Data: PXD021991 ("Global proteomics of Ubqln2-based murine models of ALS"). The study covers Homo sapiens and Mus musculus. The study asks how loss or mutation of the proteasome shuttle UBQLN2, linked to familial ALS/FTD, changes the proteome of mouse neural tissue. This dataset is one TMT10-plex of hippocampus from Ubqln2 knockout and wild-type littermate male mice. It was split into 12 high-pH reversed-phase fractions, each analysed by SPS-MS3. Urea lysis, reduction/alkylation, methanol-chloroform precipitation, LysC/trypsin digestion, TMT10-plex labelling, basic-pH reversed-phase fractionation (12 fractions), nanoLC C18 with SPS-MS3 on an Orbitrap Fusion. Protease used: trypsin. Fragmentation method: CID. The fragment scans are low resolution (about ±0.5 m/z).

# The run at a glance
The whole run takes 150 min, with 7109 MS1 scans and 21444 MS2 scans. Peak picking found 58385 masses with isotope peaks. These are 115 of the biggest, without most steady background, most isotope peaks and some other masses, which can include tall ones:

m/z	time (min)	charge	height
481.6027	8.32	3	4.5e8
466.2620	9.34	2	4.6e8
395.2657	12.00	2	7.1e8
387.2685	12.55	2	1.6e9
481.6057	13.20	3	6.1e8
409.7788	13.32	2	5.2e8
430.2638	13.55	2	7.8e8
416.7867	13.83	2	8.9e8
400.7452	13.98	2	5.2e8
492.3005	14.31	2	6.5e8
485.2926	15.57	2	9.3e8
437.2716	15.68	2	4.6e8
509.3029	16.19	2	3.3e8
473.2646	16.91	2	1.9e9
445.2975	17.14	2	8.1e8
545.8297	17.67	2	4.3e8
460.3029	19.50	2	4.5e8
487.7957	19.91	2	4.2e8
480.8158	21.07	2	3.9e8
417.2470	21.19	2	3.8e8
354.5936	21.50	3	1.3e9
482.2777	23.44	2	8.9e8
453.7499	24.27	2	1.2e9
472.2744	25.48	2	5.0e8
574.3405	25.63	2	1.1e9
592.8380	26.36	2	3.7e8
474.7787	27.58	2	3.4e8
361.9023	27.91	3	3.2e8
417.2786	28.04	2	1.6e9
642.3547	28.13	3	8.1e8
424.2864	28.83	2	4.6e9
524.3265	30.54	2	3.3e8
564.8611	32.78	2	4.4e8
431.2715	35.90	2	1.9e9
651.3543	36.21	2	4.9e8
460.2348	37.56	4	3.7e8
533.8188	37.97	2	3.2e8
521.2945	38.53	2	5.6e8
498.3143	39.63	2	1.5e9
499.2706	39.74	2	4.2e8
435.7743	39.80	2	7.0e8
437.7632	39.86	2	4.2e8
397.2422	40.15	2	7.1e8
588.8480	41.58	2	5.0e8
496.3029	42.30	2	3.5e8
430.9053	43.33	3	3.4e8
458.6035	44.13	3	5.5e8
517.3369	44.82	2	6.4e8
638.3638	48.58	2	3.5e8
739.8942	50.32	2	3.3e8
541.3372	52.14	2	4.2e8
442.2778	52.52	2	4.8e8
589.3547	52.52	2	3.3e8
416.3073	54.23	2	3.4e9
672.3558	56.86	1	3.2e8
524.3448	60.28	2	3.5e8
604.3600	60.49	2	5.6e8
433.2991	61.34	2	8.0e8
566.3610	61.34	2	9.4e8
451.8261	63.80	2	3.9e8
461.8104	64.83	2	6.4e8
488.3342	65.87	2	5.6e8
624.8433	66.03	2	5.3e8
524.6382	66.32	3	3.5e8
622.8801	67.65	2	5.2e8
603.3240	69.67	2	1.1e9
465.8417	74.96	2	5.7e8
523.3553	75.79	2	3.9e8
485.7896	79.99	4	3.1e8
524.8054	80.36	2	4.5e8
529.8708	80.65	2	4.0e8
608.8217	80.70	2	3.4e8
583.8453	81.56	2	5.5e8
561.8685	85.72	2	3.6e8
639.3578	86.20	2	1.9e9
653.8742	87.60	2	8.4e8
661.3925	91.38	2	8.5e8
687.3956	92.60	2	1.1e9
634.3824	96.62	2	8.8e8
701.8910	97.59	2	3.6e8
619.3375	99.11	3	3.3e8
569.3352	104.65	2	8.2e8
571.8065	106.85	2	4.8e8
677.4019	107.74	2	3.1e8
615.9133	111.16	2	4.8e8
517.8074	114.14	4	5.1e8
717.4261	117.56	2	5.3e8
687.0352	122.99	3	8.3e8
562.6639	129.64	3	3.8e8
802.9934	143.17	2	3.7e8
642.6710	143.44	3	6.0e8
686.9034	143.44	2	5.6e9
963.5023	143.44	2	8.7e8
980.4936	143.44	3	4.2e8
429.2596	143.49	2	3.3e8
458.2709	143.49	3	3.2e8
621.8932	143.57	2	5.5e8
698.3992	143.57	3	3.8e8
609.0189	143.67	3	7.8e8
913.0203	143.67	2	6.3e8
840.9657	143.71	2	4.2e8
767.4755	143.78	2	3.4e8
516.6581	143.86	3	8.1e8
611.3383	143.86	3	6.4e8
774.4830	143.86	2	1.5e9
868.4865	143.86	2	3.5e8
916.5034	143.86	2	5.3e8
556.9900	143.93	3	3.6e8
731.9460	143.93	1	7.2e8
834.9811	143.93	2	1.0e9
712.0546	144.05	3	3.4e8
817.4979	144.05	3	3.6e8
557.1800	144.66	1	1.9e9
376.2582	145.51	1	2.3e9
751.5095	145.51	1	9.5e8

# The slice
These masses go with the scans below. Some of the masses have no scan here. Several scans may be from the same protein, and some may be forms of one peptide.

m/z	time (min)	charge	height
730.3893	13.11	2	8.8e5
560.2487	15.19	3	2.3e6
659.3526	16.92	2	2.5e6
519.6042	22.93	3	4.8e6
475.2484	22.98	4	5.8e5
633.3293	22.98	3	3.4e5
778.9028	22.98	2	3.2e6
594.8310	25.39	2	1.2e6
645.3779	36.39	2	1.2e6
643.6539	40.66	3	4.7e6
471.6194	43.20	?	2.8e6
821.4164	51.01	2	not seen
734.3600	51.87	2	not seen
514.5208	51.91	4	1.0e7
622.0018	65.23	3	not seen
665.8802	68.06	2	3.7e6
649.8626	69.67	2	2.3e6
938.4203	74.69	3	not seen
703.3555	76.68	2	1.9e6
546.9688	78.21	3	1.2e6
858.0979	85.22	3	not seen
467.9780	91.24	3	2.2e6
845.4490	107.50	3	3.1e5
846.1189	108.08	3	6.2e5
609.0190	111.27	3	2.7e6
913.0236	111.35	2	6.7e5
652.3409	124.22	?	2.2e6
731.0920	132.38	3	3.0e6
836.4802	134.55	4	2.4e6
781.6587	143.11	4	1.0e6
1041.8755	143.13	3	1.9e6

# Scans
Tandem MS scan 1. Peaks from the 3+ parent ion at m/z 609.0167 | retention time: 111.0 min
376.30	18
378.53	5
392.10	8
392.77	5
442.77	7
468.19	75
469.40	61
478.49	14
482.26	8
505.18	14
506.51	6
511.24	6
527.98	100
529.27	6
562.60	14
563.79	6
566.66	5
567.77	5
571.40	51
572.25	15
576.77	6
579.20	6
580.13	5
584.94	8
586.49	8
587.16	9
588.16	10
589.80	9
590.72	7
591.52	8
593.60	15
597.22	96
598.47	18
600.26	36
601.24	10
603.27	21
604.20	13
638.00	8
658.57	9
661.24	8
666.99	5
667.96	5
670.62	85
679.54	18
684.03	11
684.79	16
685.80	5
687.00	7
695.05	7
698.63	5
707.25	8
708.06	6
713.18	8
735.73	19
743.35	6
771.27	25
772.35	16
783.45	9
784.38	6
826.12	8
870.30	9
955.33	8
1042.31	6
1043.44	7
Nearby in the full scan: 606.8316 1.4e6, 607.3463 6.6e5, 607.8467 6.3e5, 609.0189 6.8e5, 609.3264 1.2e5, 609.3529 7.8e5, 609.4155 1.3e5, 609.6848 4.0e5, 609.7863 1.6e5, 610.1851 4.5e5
Best candidate: [TMT6plex]-VINNITAVSSEPPVR
P(correct): 0.99
From: G protein-regulated inducer of neurite outgrowth 3 (Gprin3, Q8BWS5)
Fragment assignments:
468.19 → y4
597.22 → y5
771.27 → y7
870.30 → y8
1042.31 → y10
783.45 → b5
955.33 → b7
478.49 → b7²⁺
527.98 → b8²⁺
571.40 → b9²⁺
679.54 → b11²⁺
826.12 → b14²⁺
579.20 → y5-H2O
603.27 → precursor-H2O³⁺
772.35 → y7+i

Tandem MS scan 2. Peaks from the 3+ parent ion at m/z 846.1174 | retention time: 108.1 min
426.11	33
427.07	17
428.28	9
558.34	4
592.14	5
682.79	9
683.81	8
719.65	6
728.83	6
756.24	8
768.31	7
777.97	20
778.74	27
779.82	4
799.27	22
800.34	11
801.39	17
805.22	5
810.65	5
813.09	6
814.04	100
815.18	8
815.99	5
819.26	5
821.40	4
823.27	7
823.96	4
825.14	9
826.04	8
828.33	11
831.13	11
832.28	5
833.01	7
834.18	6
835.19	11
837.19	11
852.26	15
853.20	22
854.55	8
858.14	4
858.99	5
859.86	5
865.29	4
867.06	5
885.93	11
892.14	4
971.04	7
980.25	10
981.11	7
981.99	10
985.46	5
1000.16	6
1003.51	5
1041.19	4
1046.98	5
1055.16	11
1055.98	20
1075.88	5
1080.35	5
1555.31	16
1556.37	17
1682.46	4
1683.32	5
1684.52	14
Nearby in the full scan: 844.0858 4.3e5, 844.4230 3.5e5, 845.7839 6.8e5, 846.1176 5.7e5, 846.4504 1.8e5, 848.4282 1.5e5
Best candidate: [TMT6plex]-SLQQLPSQAC[Carbamidomethyl]LVQPSGGQPPGR as its M+2 isotope
P(correct): 0.55
Not ruled out: other [0.45]
From: CREB-regulated transcription coactivator 2 (Crtc2, Q3U182), if the peptide is right
Fragment assignments:
426.11 → y4
852.26 → y9
980.25 → y10
558.34 → b3
799.27 → b5
777.97 → b12²⁺
1055.16 → b18²⁺
835.19 → y9-NH3
833.01 → b13-H2O²⁺
981.99 → b17-H2O²⁺
800.34 → b5+i
981.11 → y10+i

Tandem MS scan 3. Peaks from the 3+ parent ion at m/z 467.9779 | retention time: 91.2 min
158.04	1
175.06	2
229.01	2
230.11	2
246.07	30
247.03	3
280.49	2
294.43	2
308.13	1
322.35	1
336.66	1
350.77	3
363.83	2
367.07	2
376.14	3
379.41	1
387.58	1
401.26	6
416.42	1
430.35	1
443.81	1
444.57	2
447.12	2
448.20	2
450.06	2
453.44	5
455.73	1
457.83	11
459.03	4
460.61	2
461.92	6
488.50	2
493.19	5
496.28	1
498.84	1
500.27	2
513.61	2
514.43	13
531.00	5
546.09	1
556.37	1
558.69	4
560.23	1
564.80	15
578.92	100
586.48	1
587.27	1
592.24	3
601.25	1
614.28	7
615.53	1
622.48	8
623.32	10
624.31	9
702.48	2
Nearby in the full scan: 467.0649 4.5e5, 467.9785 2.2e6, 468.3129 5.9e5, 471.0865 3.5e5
Best candidate: [TMT6plex]-K[TMT6plex]LTLLEAR
P(correct): 0.99
From: Hyaluronan and proteoglycan link protein 3 (Hapln3, Q80WM5)
Fragment assignments:
175.06 → y1
246.07 → y2
294.43 → b1²⁺
350.77 → b2²⁺
401.26 → b3²⁺
457.83 → b4²⁺
514.43 → b5²⁺
578.92 → b6²⁺

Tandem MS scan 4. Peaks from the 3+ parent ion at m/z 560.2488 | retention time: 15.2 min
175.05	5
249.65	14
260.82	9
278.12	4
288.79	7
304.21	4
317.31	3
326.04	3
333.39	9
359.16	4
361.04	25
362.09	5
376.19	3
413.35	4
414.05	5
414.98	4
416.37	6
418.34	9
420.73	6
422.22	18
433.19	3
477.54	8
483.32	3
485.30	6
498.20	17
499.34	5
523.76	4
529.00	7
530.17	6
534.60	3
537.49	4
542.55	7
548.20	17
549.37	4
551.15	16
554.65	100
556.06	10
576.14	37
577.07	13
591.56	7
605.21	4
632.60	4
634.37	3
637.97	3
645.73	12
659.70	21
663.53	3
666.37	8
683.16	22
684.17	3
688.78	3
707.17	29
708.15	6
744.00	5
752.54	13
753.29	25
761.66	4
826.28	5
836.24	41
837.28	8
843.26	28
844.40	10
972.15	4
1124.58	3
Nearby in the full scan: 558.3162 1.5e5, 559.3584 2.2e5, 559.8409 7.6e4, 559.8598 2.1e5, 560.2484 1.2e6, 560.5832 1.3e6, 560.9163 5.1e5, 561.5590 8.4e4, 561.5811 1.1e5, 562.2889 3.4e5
Best candidate: [TMT6plex]-SVC[Carbamidomethyl]MEC[Carbamidomethyl]QGHGER
P(correct): 0.99
From: DnaJ homolog subfamily A member 1 (Dnaja1, P63037)
Fragment assignments:
175.05 → y1
361.04 → y3
498.20 → y4
249.65 → y4²⁺
278.12 → y5²⁺
683.16 → y6
843.26 → y7
422.22 → y7²⁺
576.14 → b3
707.17 → b4
836.24 → b5
659.70 → b9²⁺
753.29 → b11²⁺
477.54 → y8-H2O²⁺
548.20 → a3
362.09 → y3+i
499.34 → y4+i
577.07 → b3+i
684.17 → y6+i
708.15 → b4+i
837.28 → b5+i
844.40 → y7+i

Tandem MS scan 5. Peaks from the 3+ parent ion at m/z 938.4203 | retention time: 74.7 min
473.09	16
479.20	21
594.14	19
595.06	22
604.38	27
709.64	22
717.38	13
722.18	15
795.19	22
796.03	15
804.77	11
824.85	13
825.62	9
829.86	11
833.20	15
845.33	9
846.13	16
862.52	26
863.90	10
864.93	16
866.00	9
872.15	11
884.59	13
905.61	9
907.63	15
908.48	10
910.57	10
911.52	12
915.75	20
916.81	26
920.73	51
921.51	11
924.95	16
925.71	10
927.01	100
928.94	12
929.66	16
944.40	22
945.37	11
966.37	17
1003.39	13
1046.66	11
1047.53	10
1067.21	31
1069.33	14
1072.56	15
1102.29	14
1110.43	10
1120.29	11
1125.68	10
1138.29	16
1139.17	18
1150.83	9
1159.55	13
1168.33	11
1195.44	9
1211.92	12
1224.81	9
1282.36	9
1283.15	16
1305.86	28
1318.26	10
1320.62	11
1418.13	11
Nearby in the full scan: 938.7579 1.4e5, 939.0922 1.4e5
Best candidate: [TMT6plex]-C[Carbamidomethyl]TILQVQDETNGSATDEQDSGC[Carbamidomethyl]R
P(correct): 0.99
From: Death-inducer obliterator 1 (Dido1, Q8C9B9)
Fragment assignments:
479.20 → y4
594.14 → y5
722.18 → y6
966.37 → y8
1067.21 → y9
1138.29 → y10
1282.36 → y12
717.38 → b4
845.33 → b5
944.40 → b6
1072.56 → b7
1046.66 → b17²⁺
1110.43 → b18²⁺
833.20 → y7-H2O
604.38 → b3 or y11-H2O²⁺
945.37 → b6+i

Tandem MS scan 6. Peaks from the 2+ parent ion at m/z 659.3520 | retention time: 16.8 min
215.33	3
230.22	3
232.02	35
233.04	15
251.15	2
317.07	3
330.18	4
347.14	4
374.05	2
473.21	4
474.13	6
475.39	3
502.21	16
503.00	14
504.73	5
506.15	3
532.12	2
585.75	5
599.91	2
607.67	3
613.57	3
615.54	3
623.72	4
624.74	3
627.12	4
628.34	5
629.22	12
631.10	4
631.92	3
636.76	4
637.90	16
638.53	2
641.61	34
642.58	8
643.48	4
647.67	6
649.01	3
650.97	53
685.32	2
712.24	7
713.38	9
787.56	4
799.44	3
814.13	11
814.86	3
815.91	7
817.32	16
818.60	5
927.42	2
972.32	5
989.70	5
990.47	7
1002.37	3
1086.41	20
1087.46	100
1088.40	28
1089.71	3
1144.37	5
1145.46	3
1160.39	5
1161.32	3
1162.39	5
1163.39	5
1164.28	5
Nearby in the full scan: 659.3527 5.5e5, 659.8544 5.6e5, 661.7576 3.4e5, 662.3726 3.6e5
Best candidate: [TMT6plex]-SGQPLTGTN[Deamidated]GR
P(correct): 0.95
From: Myotubularin-related protein 9 (Mtmr9, Q9Z2D0)
Fragment assignments:
232.02 → y2
347.14 → y3
317.07 → b1
374.05 → b2
502.21 → b3
712.24 → b5
1086.41 → b9
927.42 → y9-NH3
474.13 → a3

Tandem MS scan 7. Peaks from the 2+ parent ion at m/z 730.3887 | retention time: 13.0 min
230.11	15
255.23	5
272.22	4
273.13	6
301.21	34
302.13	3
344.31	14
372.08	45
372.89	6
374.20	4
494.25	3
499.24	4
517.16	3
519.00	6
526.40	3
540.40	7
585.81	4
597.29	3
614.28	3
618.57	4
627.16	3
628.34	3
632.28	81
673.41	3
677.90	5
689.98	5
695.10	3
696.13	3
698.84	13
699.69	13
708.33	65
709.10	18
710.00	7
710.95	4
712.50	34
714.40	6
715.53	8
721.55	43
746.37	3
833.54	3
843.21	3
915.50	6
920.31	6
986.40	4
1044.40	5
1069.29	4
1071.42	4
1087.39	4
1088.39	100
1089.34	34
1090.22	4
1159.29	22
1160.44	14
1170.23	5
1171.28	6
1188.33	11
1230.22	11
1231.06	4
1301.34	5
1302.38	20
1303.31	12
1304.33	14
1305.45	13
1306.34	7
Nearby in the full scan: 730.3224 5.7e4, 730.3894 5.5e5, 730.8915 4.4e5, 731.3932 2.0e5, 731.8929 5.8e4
Best candidate: [TMT6plex]-AAPASSSNATTPR
P(correct): 0.99
From: Microtubule-associated tumor suppressor candidate 2 homolog (Mtus2, Q3UHD3)
Fragment assignments:
272.22 → y2
746.37 → y7
920.31 → y9
1088.39 → y11
1159.29 → y12
301.21 → b1
372.08 → b2
627.16 → b5
714.40 → b6
915.50 → b8
986.40 → b9
1087.39 → b10
1188.33 → b11
1071.42 → y11-NH3
696.13 → b6-H2O
1069.29 → b10-H2O
273.13 → a1
344.31 → a2
721.55 → precursor-H2O²⁺
1089.34 → y11+i
1160.44 → y12+i

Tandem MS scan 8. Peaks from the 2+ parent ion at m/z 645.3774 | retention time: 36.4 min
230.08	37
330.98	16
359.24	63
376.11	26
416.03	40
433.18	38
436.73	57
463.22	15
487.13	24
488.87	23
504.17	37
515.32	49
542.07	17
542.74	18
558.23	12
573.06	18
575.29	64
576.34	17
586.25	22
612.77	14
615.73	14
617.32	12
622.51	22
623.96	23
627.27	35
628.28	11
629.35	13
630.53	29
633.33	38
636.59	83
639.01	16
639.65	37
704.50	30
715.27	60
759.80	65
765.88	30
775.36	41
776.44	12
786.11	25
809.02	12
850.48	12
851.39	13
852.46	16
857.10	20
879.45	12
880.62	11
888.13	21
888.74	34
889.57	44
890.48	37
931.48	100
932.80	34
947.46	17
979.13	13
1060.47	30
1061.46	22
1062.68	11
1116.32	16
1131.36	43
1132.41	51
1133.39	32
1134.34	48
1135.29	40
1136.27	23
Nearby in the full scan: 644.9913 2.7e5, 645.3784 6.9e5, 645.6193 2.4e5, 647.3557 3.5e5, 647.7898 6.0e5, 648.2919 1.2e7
Best candidate: [TMT6plex]-Q[Deamidated]GVAEAAGK[TMT6plex]
P(correct): 0.99
From: Alpha-synuclein (Snca, O55042)
Fragment assignments:
376.11 → y1
433.18 → y2
504.17 → y3
575.29 → y4
775.36 → y6
931.48 → y8
359.24 → b1
416.03 → b2
515.32 → b3
586.25 → b4
715.27 → b5
487.13 → a3 or y3-NH3
558.23 → y4-NH3 or a4
636.59 → precursor-H2O²⁺
576.34 → y4+i
776.44 → y6+i

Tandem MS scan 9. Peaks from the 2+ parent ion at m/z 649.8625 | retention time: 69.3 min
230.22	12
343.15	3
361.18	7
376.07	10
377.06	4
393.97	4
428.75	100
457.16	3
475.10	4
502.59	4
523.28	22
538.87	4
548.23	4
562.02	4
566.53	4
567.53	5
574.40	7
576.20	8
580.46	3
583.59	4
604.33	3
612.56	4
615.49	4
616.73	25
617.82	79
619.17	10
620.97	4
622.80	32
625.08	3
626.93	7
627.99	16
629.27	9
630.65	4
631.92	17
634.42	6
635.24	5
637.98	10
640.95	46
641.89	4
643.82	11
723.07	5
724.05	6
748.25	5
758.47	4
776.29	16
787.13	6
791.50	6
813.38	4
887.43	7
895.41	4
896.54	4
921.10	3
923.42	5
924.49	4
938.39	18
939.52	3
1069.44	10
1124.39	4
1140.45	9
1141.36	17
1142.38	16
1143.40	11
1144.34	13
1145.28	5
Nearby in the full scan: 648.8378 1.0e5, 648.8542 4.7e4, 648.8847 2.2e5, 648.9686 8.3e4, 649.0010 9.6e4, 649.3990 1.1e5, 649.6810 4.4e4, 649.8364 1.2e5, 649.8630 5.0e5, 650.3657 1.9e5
Best candidate: [TMT6plex]-MNTAEFK[TMT6plex]
P(correct): 0.90
From: Ras-specific guanine nucleotide-releasing factor RalGPS2 (Ralgps2, Q9ERD6)
Fragment assignments:
376.07 → y1
523.28 → y2
938.39 → y6
361.18 → b1
475.10 → b2
576.20 → b3
776.29 → b5
923.42 → b6
457.16 → b2-H2O
629.27 → b4-H2O
548.23 → a3
895.41 → a6
640.95 → precursor-H2O²⁺
924.49 → b6+i
939.52 → y6+i

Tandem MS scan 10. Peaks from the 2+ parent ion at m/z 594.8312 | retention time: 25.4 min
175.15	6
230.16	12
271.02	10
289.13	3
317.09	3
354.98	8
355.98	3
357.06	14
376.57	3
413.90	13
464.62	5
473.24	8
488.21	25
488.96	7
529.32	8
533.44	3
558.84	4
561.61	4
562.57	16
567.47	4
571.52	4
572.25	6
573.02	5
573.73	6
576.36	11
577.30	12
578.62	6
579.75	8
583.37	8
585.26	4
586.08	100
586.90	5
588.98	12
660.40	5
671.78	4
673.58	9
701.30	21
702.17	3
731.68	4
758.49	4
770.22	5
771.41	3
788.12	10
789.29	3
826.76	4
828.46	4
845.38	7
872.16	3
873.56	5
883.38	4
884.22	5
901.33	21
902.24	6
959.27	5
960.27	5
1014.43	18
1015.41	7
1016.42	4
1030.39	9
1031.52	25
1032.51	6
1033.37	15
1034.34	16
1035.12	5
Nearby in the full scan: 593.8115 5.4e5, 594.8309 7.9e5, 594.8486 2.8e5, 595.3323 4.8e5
Best candidate: [TMT6plex]-NNNESILR
P(correct): 0.99
From: Microtubule-associated tumor suppressor candidate 2 homolog (Mtus2, Q3UHD3)
Fragment assignments:
175.15 → y1
488.21 → y4
845.38 → y7
572.25 → b3
701.30 → b4
901.33 → b6
1014.43 → b7
271.02 → y2-NH3
357.06 → y6-H2O²⁺
770.22 → b5-H2O
883.38 → b6-H2O
586.08 → precursor-H2O²⁺
702.17 → b4+i
902.24 → b6+i
1015.41 → b7+i

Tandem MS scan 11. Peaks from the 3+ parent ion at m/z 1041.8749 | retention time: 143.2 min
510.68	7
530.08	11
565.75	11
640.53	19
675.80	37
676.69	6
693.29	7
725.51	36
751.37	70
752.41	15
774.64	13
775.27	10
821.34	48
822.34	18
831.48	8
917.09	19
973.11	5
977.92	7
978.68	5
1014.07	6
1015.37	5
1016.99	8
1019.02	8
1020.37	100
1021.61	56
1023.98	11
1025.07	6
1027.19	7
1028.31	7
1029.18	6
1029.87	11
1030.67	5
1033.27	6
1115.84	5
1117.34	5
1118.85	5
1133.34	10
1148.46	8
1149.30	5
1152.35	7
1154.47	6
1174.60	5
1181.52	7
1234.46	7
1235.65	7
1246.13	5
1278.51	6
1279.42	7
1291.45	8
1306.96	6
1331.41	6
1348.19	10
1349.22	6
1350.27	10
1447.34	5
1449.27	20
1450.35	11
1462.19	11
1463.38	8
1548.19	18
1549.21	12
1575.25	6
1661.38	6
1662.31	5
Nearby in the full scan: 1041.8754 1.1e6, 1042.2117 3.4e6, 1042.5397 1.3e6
Best candidate: [TMT6plex]-SNVYQPTEMAVVLNGGTIPTAPPSHTGR
P(correct): 0.99
From: G-protein coupled receptor family C group 5 member B (Gprc5b, Q923Z0)
Fragment assignments:
751.37 → y7
1020.37 → y10
1133.34 → y11
1234.46 → y12
1291.45 → y13
530.08 → b3
693.29 → b4
821.34 → b5
1148.46 → b8
1279.42 → b9
1350.27 → b10
675.80 → b10²⁺
725.51 → b11²⁺
917.09 → b15²⁺
752.41 → y7+i
1149.30 → b8+i

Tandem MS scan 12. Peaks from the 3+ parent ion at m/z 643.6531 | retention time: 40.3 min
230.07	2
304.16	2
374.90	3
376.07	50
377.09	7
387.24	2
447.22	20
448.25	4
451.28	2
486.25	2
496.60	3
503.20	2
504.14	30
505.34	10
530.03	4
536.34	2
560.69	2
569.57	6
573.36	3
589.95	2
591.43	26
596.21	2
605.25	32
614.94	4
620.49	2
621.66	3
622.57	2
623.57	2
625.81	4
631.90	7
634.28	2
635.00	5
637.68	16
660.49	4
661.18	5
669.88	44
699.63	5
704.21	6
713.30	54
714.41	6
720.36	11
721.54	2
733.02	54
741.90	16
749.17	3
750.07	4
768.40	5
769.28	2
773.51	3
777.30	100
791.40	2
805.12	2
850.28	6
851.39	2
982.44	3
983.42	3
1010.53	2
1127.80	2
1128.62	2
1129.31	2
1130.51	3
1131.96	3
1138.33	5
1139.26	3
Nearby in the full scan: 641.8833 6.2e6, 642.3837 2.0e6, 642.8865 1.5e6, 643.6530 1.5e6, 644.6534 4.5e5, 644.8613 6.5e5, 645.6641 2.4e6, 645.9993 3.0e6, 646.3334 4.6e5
Best candidate: [TMT6plex]-EASTMTC[Carbamidomethyl]QAESGAK[TMT6plex]
P(correct): 0.99
From: G protein-regulated inducer of neurite outgrowth 3 (Gprin3, Q8BWS5)
Fragment assignments:
376.07 → y1
447.22 → y2
504.14 → y3
591.43 → y4
720.36 → y5
791.40 → y6
749.17 → b5
850.28 → b6
1010.53 → b7
1138.33 → b8
605.25 → b9²⁺
669.88 → b10²⁺
713.30 → b11²⁺
741.90 → b12²⁺
777.30 → b13²⁺
486.25 → y3-H2O
733.02 → b12-H2O²⁺
637.68 → precursor-H2O³⁺
377.09 → y1+i
448.25 → y2+i
721.54 → y5+i
851.39 → b6+i
1139.26 → b8+i

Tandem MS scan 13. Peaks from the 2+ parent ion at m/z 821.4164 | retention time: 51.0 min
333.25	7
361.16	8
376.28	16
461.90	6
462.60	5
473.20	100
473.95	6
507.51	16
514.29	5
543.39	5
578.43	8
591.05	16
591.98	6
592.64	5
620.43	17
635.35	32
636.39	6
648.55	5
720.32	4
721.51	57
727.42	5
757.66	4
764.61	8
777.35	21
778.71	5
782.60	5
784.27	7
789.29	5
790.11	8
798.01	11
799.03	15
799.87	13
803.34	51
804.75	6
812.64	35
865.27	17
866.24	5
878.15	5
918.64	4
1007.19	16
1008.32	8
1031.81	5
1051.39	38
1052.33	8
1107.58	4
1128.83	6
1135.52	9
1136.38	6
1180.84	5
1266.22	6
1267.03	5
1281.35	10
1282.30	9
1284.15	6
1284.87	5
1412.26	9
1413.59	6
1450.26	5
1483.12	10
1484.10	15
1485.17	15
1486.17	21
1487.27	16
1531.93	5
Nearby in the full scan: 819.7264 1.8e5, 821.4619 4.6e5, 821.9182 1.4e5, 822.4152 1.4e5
Best candidate: [TMT6plex]-MTEGETEGAMK[TMT6plex]
P(correct): 0.99
From: Optineurin (Optn, Q8K3K8)
Fragment assignments:
376.28 → y1
507.51 → y2
578.43 → y3
635.35 → y4
865.27 → y6
1051.39 → y8
1281.35 → y10
361.16 → b1
777.35 → b5
878.15 → b6
1007.19 → b7
1135.52 → b9
333.25 → a1
620.43 → a4
591.05 → b3 or y9²⁺
812.64 → precursor-H2O²⁺
636.39 → y4+i
866.24 → y6+i
1008.32 → b7+i
1052.33 → y8+i
1136.38 → b9+i
1282.30 → y10+i

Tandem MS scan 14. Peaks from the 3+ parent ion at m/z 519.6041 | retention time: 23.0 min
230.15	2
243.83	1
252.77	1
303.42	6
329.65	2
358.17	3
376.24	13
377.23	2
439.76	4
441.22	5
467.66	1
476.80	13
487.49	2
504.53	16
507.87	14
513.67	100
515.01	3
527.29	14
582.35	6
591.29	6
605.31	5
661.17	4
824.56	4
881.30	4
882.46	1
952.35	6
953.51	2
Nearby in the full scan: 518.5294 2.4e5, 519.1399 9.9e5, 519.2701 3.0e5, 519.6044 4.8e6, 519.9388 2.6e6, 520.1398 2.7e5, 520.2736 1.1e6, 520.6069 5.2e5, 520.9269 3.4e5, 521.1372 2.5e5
Best candidate: [TMT6plex]-GDSGDYGATQK[TMT6plex]
P(correct): 0.99
From: Complement C1q subcomponent subunit B (C1qb, P14106)
Fragment assignments:
376.24 → y1
605.31 → y3
303.42 → y3²⁺
661.17 → b5
881.30 → b7
441.22 → b7²⁺
952.35 → b8
476.80 → b8²⁺
527.29 → b9²⁺
591.29 → b10²⁺
439.76 → y6-H2O²⁺
582.35 → b10-H2O²⁺
513.67 → precursor-H2O³⁺
377.23 → y1+i
882.46 → b7+i
953.51 → b8+i

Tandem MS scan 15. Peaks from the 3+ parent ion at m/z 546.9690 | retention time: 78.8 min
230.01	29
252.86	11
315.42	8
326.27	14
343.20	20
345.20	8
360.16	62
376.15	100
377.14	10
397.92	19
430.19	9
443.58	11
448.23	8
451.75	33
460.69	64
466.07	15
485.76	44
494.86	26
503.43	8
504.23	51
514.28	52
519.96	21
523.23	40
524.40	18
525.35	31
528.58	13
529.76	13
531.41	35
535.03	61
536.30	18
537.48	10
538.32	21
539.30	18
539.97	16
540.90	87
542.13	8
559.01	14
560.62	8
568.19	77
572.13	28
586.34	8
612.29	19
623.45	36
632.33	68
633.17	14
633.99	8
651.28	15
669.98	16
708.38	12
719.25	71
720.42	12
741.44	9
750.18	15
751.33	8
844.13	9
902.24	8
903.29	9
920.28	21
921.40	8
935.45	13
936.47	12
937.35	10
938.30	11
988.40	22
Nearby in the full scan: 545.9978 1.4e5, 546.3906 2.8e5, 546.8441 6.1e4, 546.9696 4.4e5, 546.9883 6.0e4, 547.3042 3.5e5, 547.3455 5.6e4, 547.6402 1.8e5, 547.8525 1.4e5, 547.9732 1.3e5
Best candidate: [TMT6plex]-LPQEM[Oxidation]SGFQK[TMT6plex]
P(correct): 0.90
Not ruled out: [TMT6plex]-ATAVM[Oxidation]PDGQFK[TMT6plex] [0.05]
Different peptides fit this precursor.
From: Complement component receptor 1-like protein (Cr1l, Q64735)
Fragment assignments, assuming the first:
376.15 → y1
504.23 → y2
651.28 → y3
326.27 → y3²⁺
708.38 → y4
536.30 → y7²⁺
343.20 → b1
466.07 → b6²⁺
988.40 → b7
494.86 → b7²⁺
632.33 → b9²⁺
485.76 → b7-H2O²⁺
623.45 → b9-H2O²⁺
568.19 → b8²⁺ or b3
540.90 → precursor-H2O³⁺
377.14 → y1+i

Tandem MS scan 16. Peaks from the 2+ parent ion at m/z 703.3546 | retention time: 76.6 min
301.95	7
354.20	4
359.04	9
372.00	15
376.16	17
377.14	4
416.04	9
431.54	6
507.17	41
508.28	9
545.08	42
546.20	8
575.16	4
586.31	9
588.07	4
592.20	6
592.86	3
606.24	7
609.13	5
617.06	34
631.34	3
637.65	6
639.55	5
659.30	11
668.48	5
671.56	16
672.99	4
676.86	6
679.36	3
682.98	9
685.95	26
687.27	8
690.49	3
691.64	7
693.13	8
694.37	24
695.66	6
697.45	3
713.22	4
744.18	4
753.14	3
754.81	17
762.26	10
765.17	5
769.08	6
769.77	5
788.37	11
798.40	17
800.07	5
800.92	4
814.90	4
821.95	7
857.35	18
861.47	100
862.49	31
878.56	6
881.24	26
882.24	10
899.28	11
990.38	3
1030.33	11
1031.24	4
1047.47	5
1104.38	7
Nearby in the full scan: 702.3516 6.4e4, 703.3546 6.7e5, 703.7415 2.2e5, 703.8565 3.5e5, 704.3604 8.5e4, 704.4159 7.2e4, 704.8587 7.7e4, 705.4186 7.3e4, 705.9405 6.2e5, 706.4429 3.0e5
Best candidate: [Acetyl]-MQGGEPASVMK[TMT6plex]
P(correct): 0.99
From: Oxysterol-binding protein-related protein 11 (Osbpl11, Q8CI95)
Fragment assignments:
376.16 → y1
507.17 → y2
606.24 → y3
861.47 → y6
990.38 → y7
1047.47 → y8
617.06 → y10²⁺
301.95 → b2
359.04 → b3
416.04 → b4
545.08 → b5
713.22 → b7
899.28 → b9
1030.33 → b10
881.24 → b9-H2O
694.37 → precursor-H2O²⁺
377.14 → y1+i
508.28 → y2+i
546.20 → b5+i
862.49 → y6+i
1031.24 → b10+i

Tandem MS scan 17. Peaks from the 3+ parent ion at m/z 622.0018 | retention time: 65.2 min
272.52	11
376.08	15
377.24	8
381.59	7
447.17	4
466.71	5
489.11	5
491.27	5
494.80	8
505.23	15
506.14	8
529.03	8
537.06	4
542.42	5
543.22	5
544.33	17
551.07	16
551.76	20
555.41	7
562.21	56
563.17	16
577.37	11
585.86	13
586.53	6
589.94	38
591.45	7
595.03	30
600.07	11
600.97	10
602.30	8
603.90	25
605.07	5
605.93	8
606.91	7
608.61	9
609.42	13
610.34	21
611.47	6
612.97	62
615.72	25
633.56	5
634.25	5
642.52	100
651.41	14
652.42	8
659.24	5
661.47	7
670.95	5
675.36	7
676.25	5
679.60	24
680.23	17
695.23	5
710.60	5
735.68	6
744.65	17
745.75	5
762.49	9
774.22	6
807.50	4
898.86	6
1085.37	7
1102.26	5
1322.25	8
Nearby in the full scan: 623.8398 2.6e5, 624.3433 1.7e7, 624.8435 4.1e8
Best candidate: [TMT6plex]-ENTENNGLSIGEK[TMT6plex] as its M+1 isotope
P(correct): 0.98
From: Zinc finger FYVE domain-containing protein 16 (Zfyve16, Q80U44)
Fragment assignments:
376.08 → y1
505.23 → y2
562.21 → y3
675.36 → y4
762.49 → y5
381.59 → y5²⁺
494.80 → b7²⁺
551.76 → b8²⁺
595.03 → b9²⁺
651.41 → b10²⁺
679.60 → b11²⁺
544.33 → y3-H2O
585.86 → b9-H2O²⁺
642.52 → b10-H2O²⁺
615.72 → precursor-H2O³⁺
563.17 → y3+i

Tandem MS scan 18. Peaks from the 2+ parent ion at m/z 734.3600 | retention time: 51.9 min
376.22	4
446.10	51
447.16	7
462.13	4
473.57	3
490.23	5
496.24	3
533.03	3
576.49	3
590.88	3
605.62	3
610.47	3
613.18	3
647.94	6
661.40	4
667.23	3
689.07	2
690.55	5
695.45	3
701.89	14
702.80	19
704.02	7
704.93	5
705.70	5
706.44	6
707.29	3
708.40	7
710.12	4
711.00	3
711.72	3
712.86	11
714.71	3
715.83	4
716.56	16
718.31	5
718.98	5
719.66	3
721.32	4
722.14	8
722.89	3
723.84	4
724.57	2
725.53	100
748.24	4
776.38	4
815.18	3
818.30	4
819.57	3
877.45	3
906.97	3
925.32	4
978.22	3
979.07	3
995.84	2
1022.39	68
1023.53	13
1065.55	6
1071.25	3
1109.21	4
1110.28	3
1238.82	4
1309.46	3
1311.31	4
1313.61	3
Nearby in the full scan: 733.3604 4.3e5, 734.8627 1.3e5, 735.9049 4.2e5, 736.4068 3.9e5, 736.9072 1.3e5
Best candidate: [TMT6plex]-EMTGGAMN[Deamidated]SALR
P(correct): 0.95
From: Regulator of G-protein signaling 14 (Rgs14, P97492)
Fragment assignments:
446.10 → y4
877.45 → y9
490.23 → b2
776.38 → b6
1022.39 → b8
462.13 → a2
725.53 → precursor-H2O²⁺
447.16 → y4+i
1023.53 → b8+i

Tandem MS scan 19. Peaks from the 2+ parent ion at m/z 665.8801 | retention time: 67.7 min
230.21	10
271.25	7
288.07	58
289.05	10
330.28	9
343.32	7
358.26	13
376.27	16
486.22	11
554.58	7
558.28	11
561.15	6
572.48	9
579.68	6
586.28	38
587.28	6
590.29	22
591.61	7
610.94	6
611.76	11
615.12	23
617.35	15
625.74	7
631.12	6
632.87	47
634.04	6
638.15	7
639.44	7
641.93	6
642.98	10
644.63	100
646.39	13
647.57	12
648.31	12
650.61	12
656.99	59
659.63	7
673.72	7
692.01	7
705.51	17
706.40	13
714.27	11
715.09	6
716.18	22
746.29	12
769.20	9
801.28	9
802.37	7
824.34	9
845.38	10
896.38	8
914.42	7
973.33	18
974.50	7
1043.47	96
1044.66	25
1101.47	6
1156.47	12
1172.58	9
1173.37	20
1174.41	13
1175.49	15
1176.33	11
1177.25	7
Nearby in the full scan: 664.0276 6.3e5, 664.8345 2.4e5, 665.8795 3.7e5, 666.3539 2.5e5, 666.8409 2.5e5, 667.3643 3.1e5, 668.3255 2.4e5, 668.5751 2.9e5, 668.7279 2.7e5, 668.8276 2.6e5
Best candidate: [TMT6plex]-QQEVSLELR
P(correct): 0.99
From: Hyaluronan and proteoglycan link protein 3 (Hapln3, Q80WM5)
Fragment assignments:
288.07 → y2
617.35 → y5
716.18 → y6
845.38 → y7
973.33 → y8
358.26 → b1
486.22 → b2
615.12 → b3
714.27 → b4
801.28 → b5
914.42 → b6
1043.47 → b7
1156.47 → b8
896.38 → b6-H2O
330.28 → a1
656.99 → precursor-H2O²⁺
715.09 → b4+i
974.50 → y8+i
1044.66 → b7+i

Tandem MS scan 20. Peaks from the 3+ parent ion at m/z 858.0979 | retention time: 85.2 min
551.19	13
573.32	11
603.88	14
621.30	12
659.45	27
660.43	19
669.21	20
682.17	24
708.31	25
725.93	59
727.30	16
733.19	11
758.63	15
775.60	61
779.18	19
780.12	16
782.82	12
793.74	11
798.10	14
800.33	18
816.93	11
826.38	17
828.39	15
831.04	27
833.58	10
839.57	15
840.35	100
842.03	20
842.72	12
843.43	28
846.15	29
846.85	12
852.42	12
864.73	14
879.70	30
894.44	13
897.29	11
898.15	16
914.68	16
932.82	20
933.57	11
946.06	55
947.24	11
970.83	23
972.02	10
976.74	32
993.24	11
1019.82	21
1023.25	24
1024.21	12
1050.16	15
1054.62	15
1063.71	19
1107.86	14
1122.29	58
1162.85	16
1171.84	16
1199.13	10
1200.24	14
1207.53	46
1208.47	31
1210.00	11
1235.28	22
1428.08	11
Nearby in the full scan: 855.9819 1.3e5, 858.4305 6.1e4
Best candidate: [TMT6plex]-DSHLPPSSSSLLVEDASSSTGNR
P(correct): 0.99
From: Regulator of G-protein signaling 14 (Rgs14, P97492)
Fragment assignments:
779.18 → y8
1023.25 → y10
1122.29 → y11
946.06 → y19²⁺
682.17 → b4
669.21 → b11²⁺
725.93 → b12²⁺
775.60 → b13²⁺
840.35 → b14²⁺
932.82 → b16²⁺
976.74 → b17²⁺
1019.82 → b18²⁺
897.29 → y18²⁺ or b15²⁺
1024.21 → y10+i

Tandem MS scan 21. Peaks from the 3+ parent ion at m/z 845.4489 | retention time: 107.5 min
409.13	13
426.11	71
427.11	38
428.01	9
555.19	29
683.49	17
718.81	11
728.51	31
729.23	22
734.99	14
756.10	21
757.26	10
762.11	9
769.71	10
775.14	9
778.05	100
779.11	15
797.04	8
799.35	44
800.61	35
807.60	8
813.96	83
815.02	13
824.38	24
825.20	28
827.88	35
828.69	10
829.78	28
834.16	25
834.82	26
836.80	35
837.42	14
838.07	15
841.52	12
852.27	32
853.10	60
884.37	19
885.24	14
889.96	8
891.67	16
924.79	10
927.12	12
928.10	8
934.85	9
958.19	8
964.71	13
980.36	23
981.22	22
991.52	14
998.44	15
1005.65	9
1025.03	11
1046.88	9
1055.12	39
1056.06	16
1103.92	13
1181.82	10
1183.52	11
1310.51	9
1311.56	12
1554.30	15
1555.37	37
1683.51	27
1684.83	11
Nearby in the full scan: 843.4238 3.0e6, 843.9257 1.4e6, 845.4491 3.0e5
Best candidate: [TMT6plex]-SLQQLPSQAC[Carbamidomethyl]LVQPSGGQPPGR
P(correct): 0.60
Not ruled out: other [0.40]
From: CREB-regulated transcription coactivator 2 (Crtc2, Q3U182), if the peptide is right
Fragment assignments:
426.11 → y4
852.27 → y9
980.36 → y10
799.35 → b5
728.51 → b11²⁺
778.05 → b12²⁺
1055.12 → b18²⁺
1103.92 → b19²⁺
409.13 → y4-NH3
924.79 → y18²⁺ or b15-H2O²⁺

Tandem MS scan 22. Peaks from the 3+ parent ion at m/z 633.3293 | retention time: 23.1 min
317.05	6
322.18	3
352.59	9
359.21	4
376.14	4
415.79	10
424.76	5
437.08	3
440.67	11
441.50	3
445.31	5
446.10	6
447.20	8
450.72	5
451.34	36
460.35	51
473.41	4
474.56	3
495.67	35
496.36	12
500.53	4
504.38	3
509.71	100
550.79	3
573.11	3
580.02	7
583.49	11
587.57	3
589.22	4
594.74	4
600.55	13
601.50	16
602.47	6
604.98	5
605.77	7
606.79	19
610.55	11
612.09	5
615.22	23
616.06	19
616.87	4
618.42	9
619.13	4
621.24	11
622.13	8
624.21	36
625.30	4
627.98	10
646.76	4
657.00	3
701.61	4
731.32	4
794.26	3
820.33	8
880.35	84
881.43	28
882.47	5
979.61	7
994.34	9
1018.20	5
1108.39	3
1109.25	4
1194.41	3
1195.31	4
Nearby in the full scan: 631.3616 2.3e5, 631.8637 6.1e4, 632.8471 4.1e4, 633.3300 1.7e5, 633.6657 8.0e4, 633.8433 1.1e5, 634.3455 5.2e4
Best candidate: [TMT6plex]-EHHAGSAVPSTYAVSR
P(correct): 0.99
From: F-box only protein 41 (Fbxo41, Q6NS60)
Fragment assignments:
880.35 → y8
440.67 → y8²⁺
979.61 → y9
359.21 → b1
496.36 → b2
352.59 → b4²⁺
460.35 → b7²⁺
509.71 → b8²⁺
615.22 → b3-H2O
881.43 → y8+i

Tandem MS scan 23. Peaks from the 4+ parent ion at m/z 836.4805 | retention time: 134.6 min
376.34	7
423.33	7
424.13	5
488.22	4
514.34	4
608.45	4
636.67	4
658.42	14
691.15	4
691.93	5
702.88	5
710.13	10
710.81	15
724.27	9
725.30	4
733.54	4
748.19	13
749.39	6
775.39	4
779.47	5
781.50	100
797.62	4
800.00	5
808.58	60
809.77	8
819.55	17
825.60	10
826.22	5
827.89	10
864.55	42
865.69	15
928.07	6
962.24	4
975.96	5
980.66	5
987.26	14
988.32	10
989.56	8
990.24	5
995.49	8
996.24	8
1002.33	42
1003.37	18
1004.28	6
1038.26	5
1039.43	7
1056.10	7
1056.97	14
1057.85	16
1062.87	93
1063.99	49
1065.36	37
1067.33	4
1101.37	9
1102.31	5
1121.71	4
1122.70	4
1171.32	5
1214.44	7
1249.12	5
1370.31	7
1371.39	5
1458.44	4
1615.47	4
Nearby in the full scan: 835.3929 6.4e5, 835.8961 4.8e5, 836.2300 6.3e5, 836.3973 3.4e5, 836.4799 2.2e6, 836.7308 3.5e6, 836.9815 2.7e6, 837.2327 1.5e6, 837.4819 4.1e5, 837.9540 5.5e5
Best candidate: [TMT6plex]-ETTYYDVLGVK[TMT6plex]PNATQEELK[TMT6plex]K[TMT6plex]
P(correct): 0.99
From: DnaJ homolog subfamily A member 1 (Dnaja1, P63037)
Fragment assignments:
376.34 → y1
733.54 → y2
488.22 → y4²⁺
702.88 → y8²⁺
808.58 → y10²⁺
987.26 → y11²⁺
1065.36 → y13²⁺
710.81 → y13³⁺
1121.71 → y14²⁺
748.19 → y14³⁺
1171.32 → y15²⁺
781.50 → y15³⁺
819.55 → y16³⁺
724.27 → b4
1002.33 → b6
1101.37 → b7
1214.44 → b8
864.55 → b11²⁺
1249.12 → b18²⁺
658.42 → y11³⁺ or y7-H2O²⁺
725.30 → b4+i
1003.37 → b6+i
1102.31 → b7+i

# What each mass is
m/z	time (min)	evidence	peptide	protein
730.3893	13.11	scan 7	[TMT6plex]-AAPASSSNATTPR	Mtus2
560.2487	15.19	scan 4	[TMT6plex]-SVC[Carbamidomethyl]MEC[Carbamidomethyl]QGHGER	Dnaja1
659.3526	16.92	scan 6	[TMT6plex]-SGQPLTGTN[Deamidated]GR	Mtmr9
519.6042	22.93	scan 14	[TMT6plex]-GDSGDYGATQK[TMT6plex]	C1qb
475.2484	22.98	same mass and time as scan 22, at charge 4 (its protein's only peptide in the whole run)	[TMT6plex]-EHHAGSAVPSTYAVSR	Fbxo41 (rests on one peptide)
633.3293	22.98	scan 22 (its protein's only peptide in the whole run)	[TMT6plex]-EHHAGSAVPSTYAVSR	Fbxo41 (rests on one peptide)
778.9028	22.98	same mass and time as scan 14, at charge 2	[TMT6plex]-GDSGDYGATQK[TMT6plex]	C1qb
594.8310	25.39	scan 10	[TMT6plex]-NNNESILR	Mtus2
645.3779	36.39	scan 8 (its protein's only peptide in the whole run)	[TMT6plex]-Q[Deamidated]GVAEAAGK[TMT6plex]	Snca (rests on one peptide)
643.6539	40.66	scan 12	[TMT6plex]-EASTMTC[Carbamidomethyl]QAESGAK[TMT6plex]	Gprin3
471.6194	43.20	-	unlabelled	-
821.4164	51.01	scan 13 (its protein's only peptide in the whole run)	[TMT6plex]-MTEGETEGAMK[TMT6plex]	Optn (rests on one peptide)
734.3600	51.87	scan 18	[TMT6plex]-EMTGGAMN[Deamidated]SALR	Rgs14
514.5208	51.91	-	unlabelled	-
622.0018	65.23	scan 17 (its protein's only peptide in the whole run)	[TMT6plex]-ENTENNGLSIGEK[TMT6plex] as its M+1 isotope	Zfyve16 (rests on one peptide)
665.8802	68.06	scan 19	[TMT6plex]-QQEVSLELR	Hapln3
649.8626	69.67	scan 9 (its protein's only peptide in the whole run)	[TMT6plex]-MNTAEFK[TMT6plex]	Ralgps2 (rests on one peptide)
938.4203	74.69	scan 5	[TMT6plex]-C[Carbamidomethyl]TILQVQDETNGSATDEQDSGC[Carbamidomethyl]R	Dido1
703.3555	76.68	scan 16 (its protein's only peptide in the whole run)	[Acetyl]-MQGGEPASVMK[TMT6plex]	Osbpl11 (rests on one peptide)
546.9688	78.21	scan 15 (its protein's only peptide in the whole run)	[TMT6plex]-LPQEM[Oxidation]SGFQK[TMT6plex]	Cr1l (rests on one peptide)
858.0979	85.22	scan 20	[TMT6plex]-DSHLPPSSSSLLVEDASSSTGNR	Rgs14
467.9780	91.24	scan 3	[TMT6plex]-K[TMT6plex]LTLLEAR	Hapln3
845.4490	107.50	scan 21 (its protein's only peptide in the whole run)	[TMT6plex]-SLQQLPSQAC[Carbamidomethyl]LVQPSGGQPPGR (uncertain)	Crtc2, if the peptide is right (rests on one peptide)
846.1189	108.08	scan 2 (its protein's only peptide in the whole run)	[TMT6plex]-SLQQLPSQAC[Carbamidomethyl]LVQPSGGQPPGR as its M+2 isotope (uncertain)	Crtc2, if the peptide is right (rests on one peptide)
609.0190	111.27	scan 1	[TMT6plex]-VINNITAVSSEPPVR	Gprin3
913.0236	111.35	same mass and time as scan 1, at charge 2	[TMT6plex]-VINNITAVSSEPPVR	Gprin3
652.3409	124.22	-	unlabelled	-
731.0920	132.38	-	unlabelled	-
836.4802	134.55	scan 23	[TMT6plex]-ETTYYDVLGVK[TMT6plex]PNATQEELK[TMT6plex]K[TMT6plex]	Dnaja1
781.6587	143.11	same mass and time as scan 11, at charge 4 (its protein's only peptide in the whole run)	[TMT6plex]-SNVYQPTEMAVVLNGGTIPTAPPSHTGR	Gprc5b (rests on one peptide)
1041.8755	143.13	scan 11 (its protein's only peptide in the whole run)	[TMT6plex]-SNVYQPTEMAVVLNGGTIPTAPPSHTGR	Gprc5b (rests on one peptide)

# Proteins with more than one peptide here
- Scans 1 and 12: 2 peptides of G protein-regulated inducer of neurite outgrowth 3 (Gprin3, Q8BWS5). These scans cover residues 218-232 and 288-301 of its 763 residues.
- Scans 3 and 19: 2 peptides of Hyaluronan and proteoglycan link protein 3 (Hapln3, Q80WM5). These scans cover residues 126-134 and 276-283 of its 359 residues.
- Scans 4 and 23: 2 peptides of DnaJ homolog subfamily A member 1 (Dnaja1, P63037). These scans cover residues 4-24 and 175-186 of its 397 residues.
- Scans 7 and 10: 2 peptides of Microtubule-associated tumor suppressor candidate 2 homolog (Mtus2, Q3UHD3). These scans cover residues 24-31 and 893-905 of its 1353 residues.
- Scans 18 and 20: 2 peptides of Regulator of G-protein signaling 14 (Rgs14, P97492). These scans cover residues 247-258 and 473-495 of its 547 residues.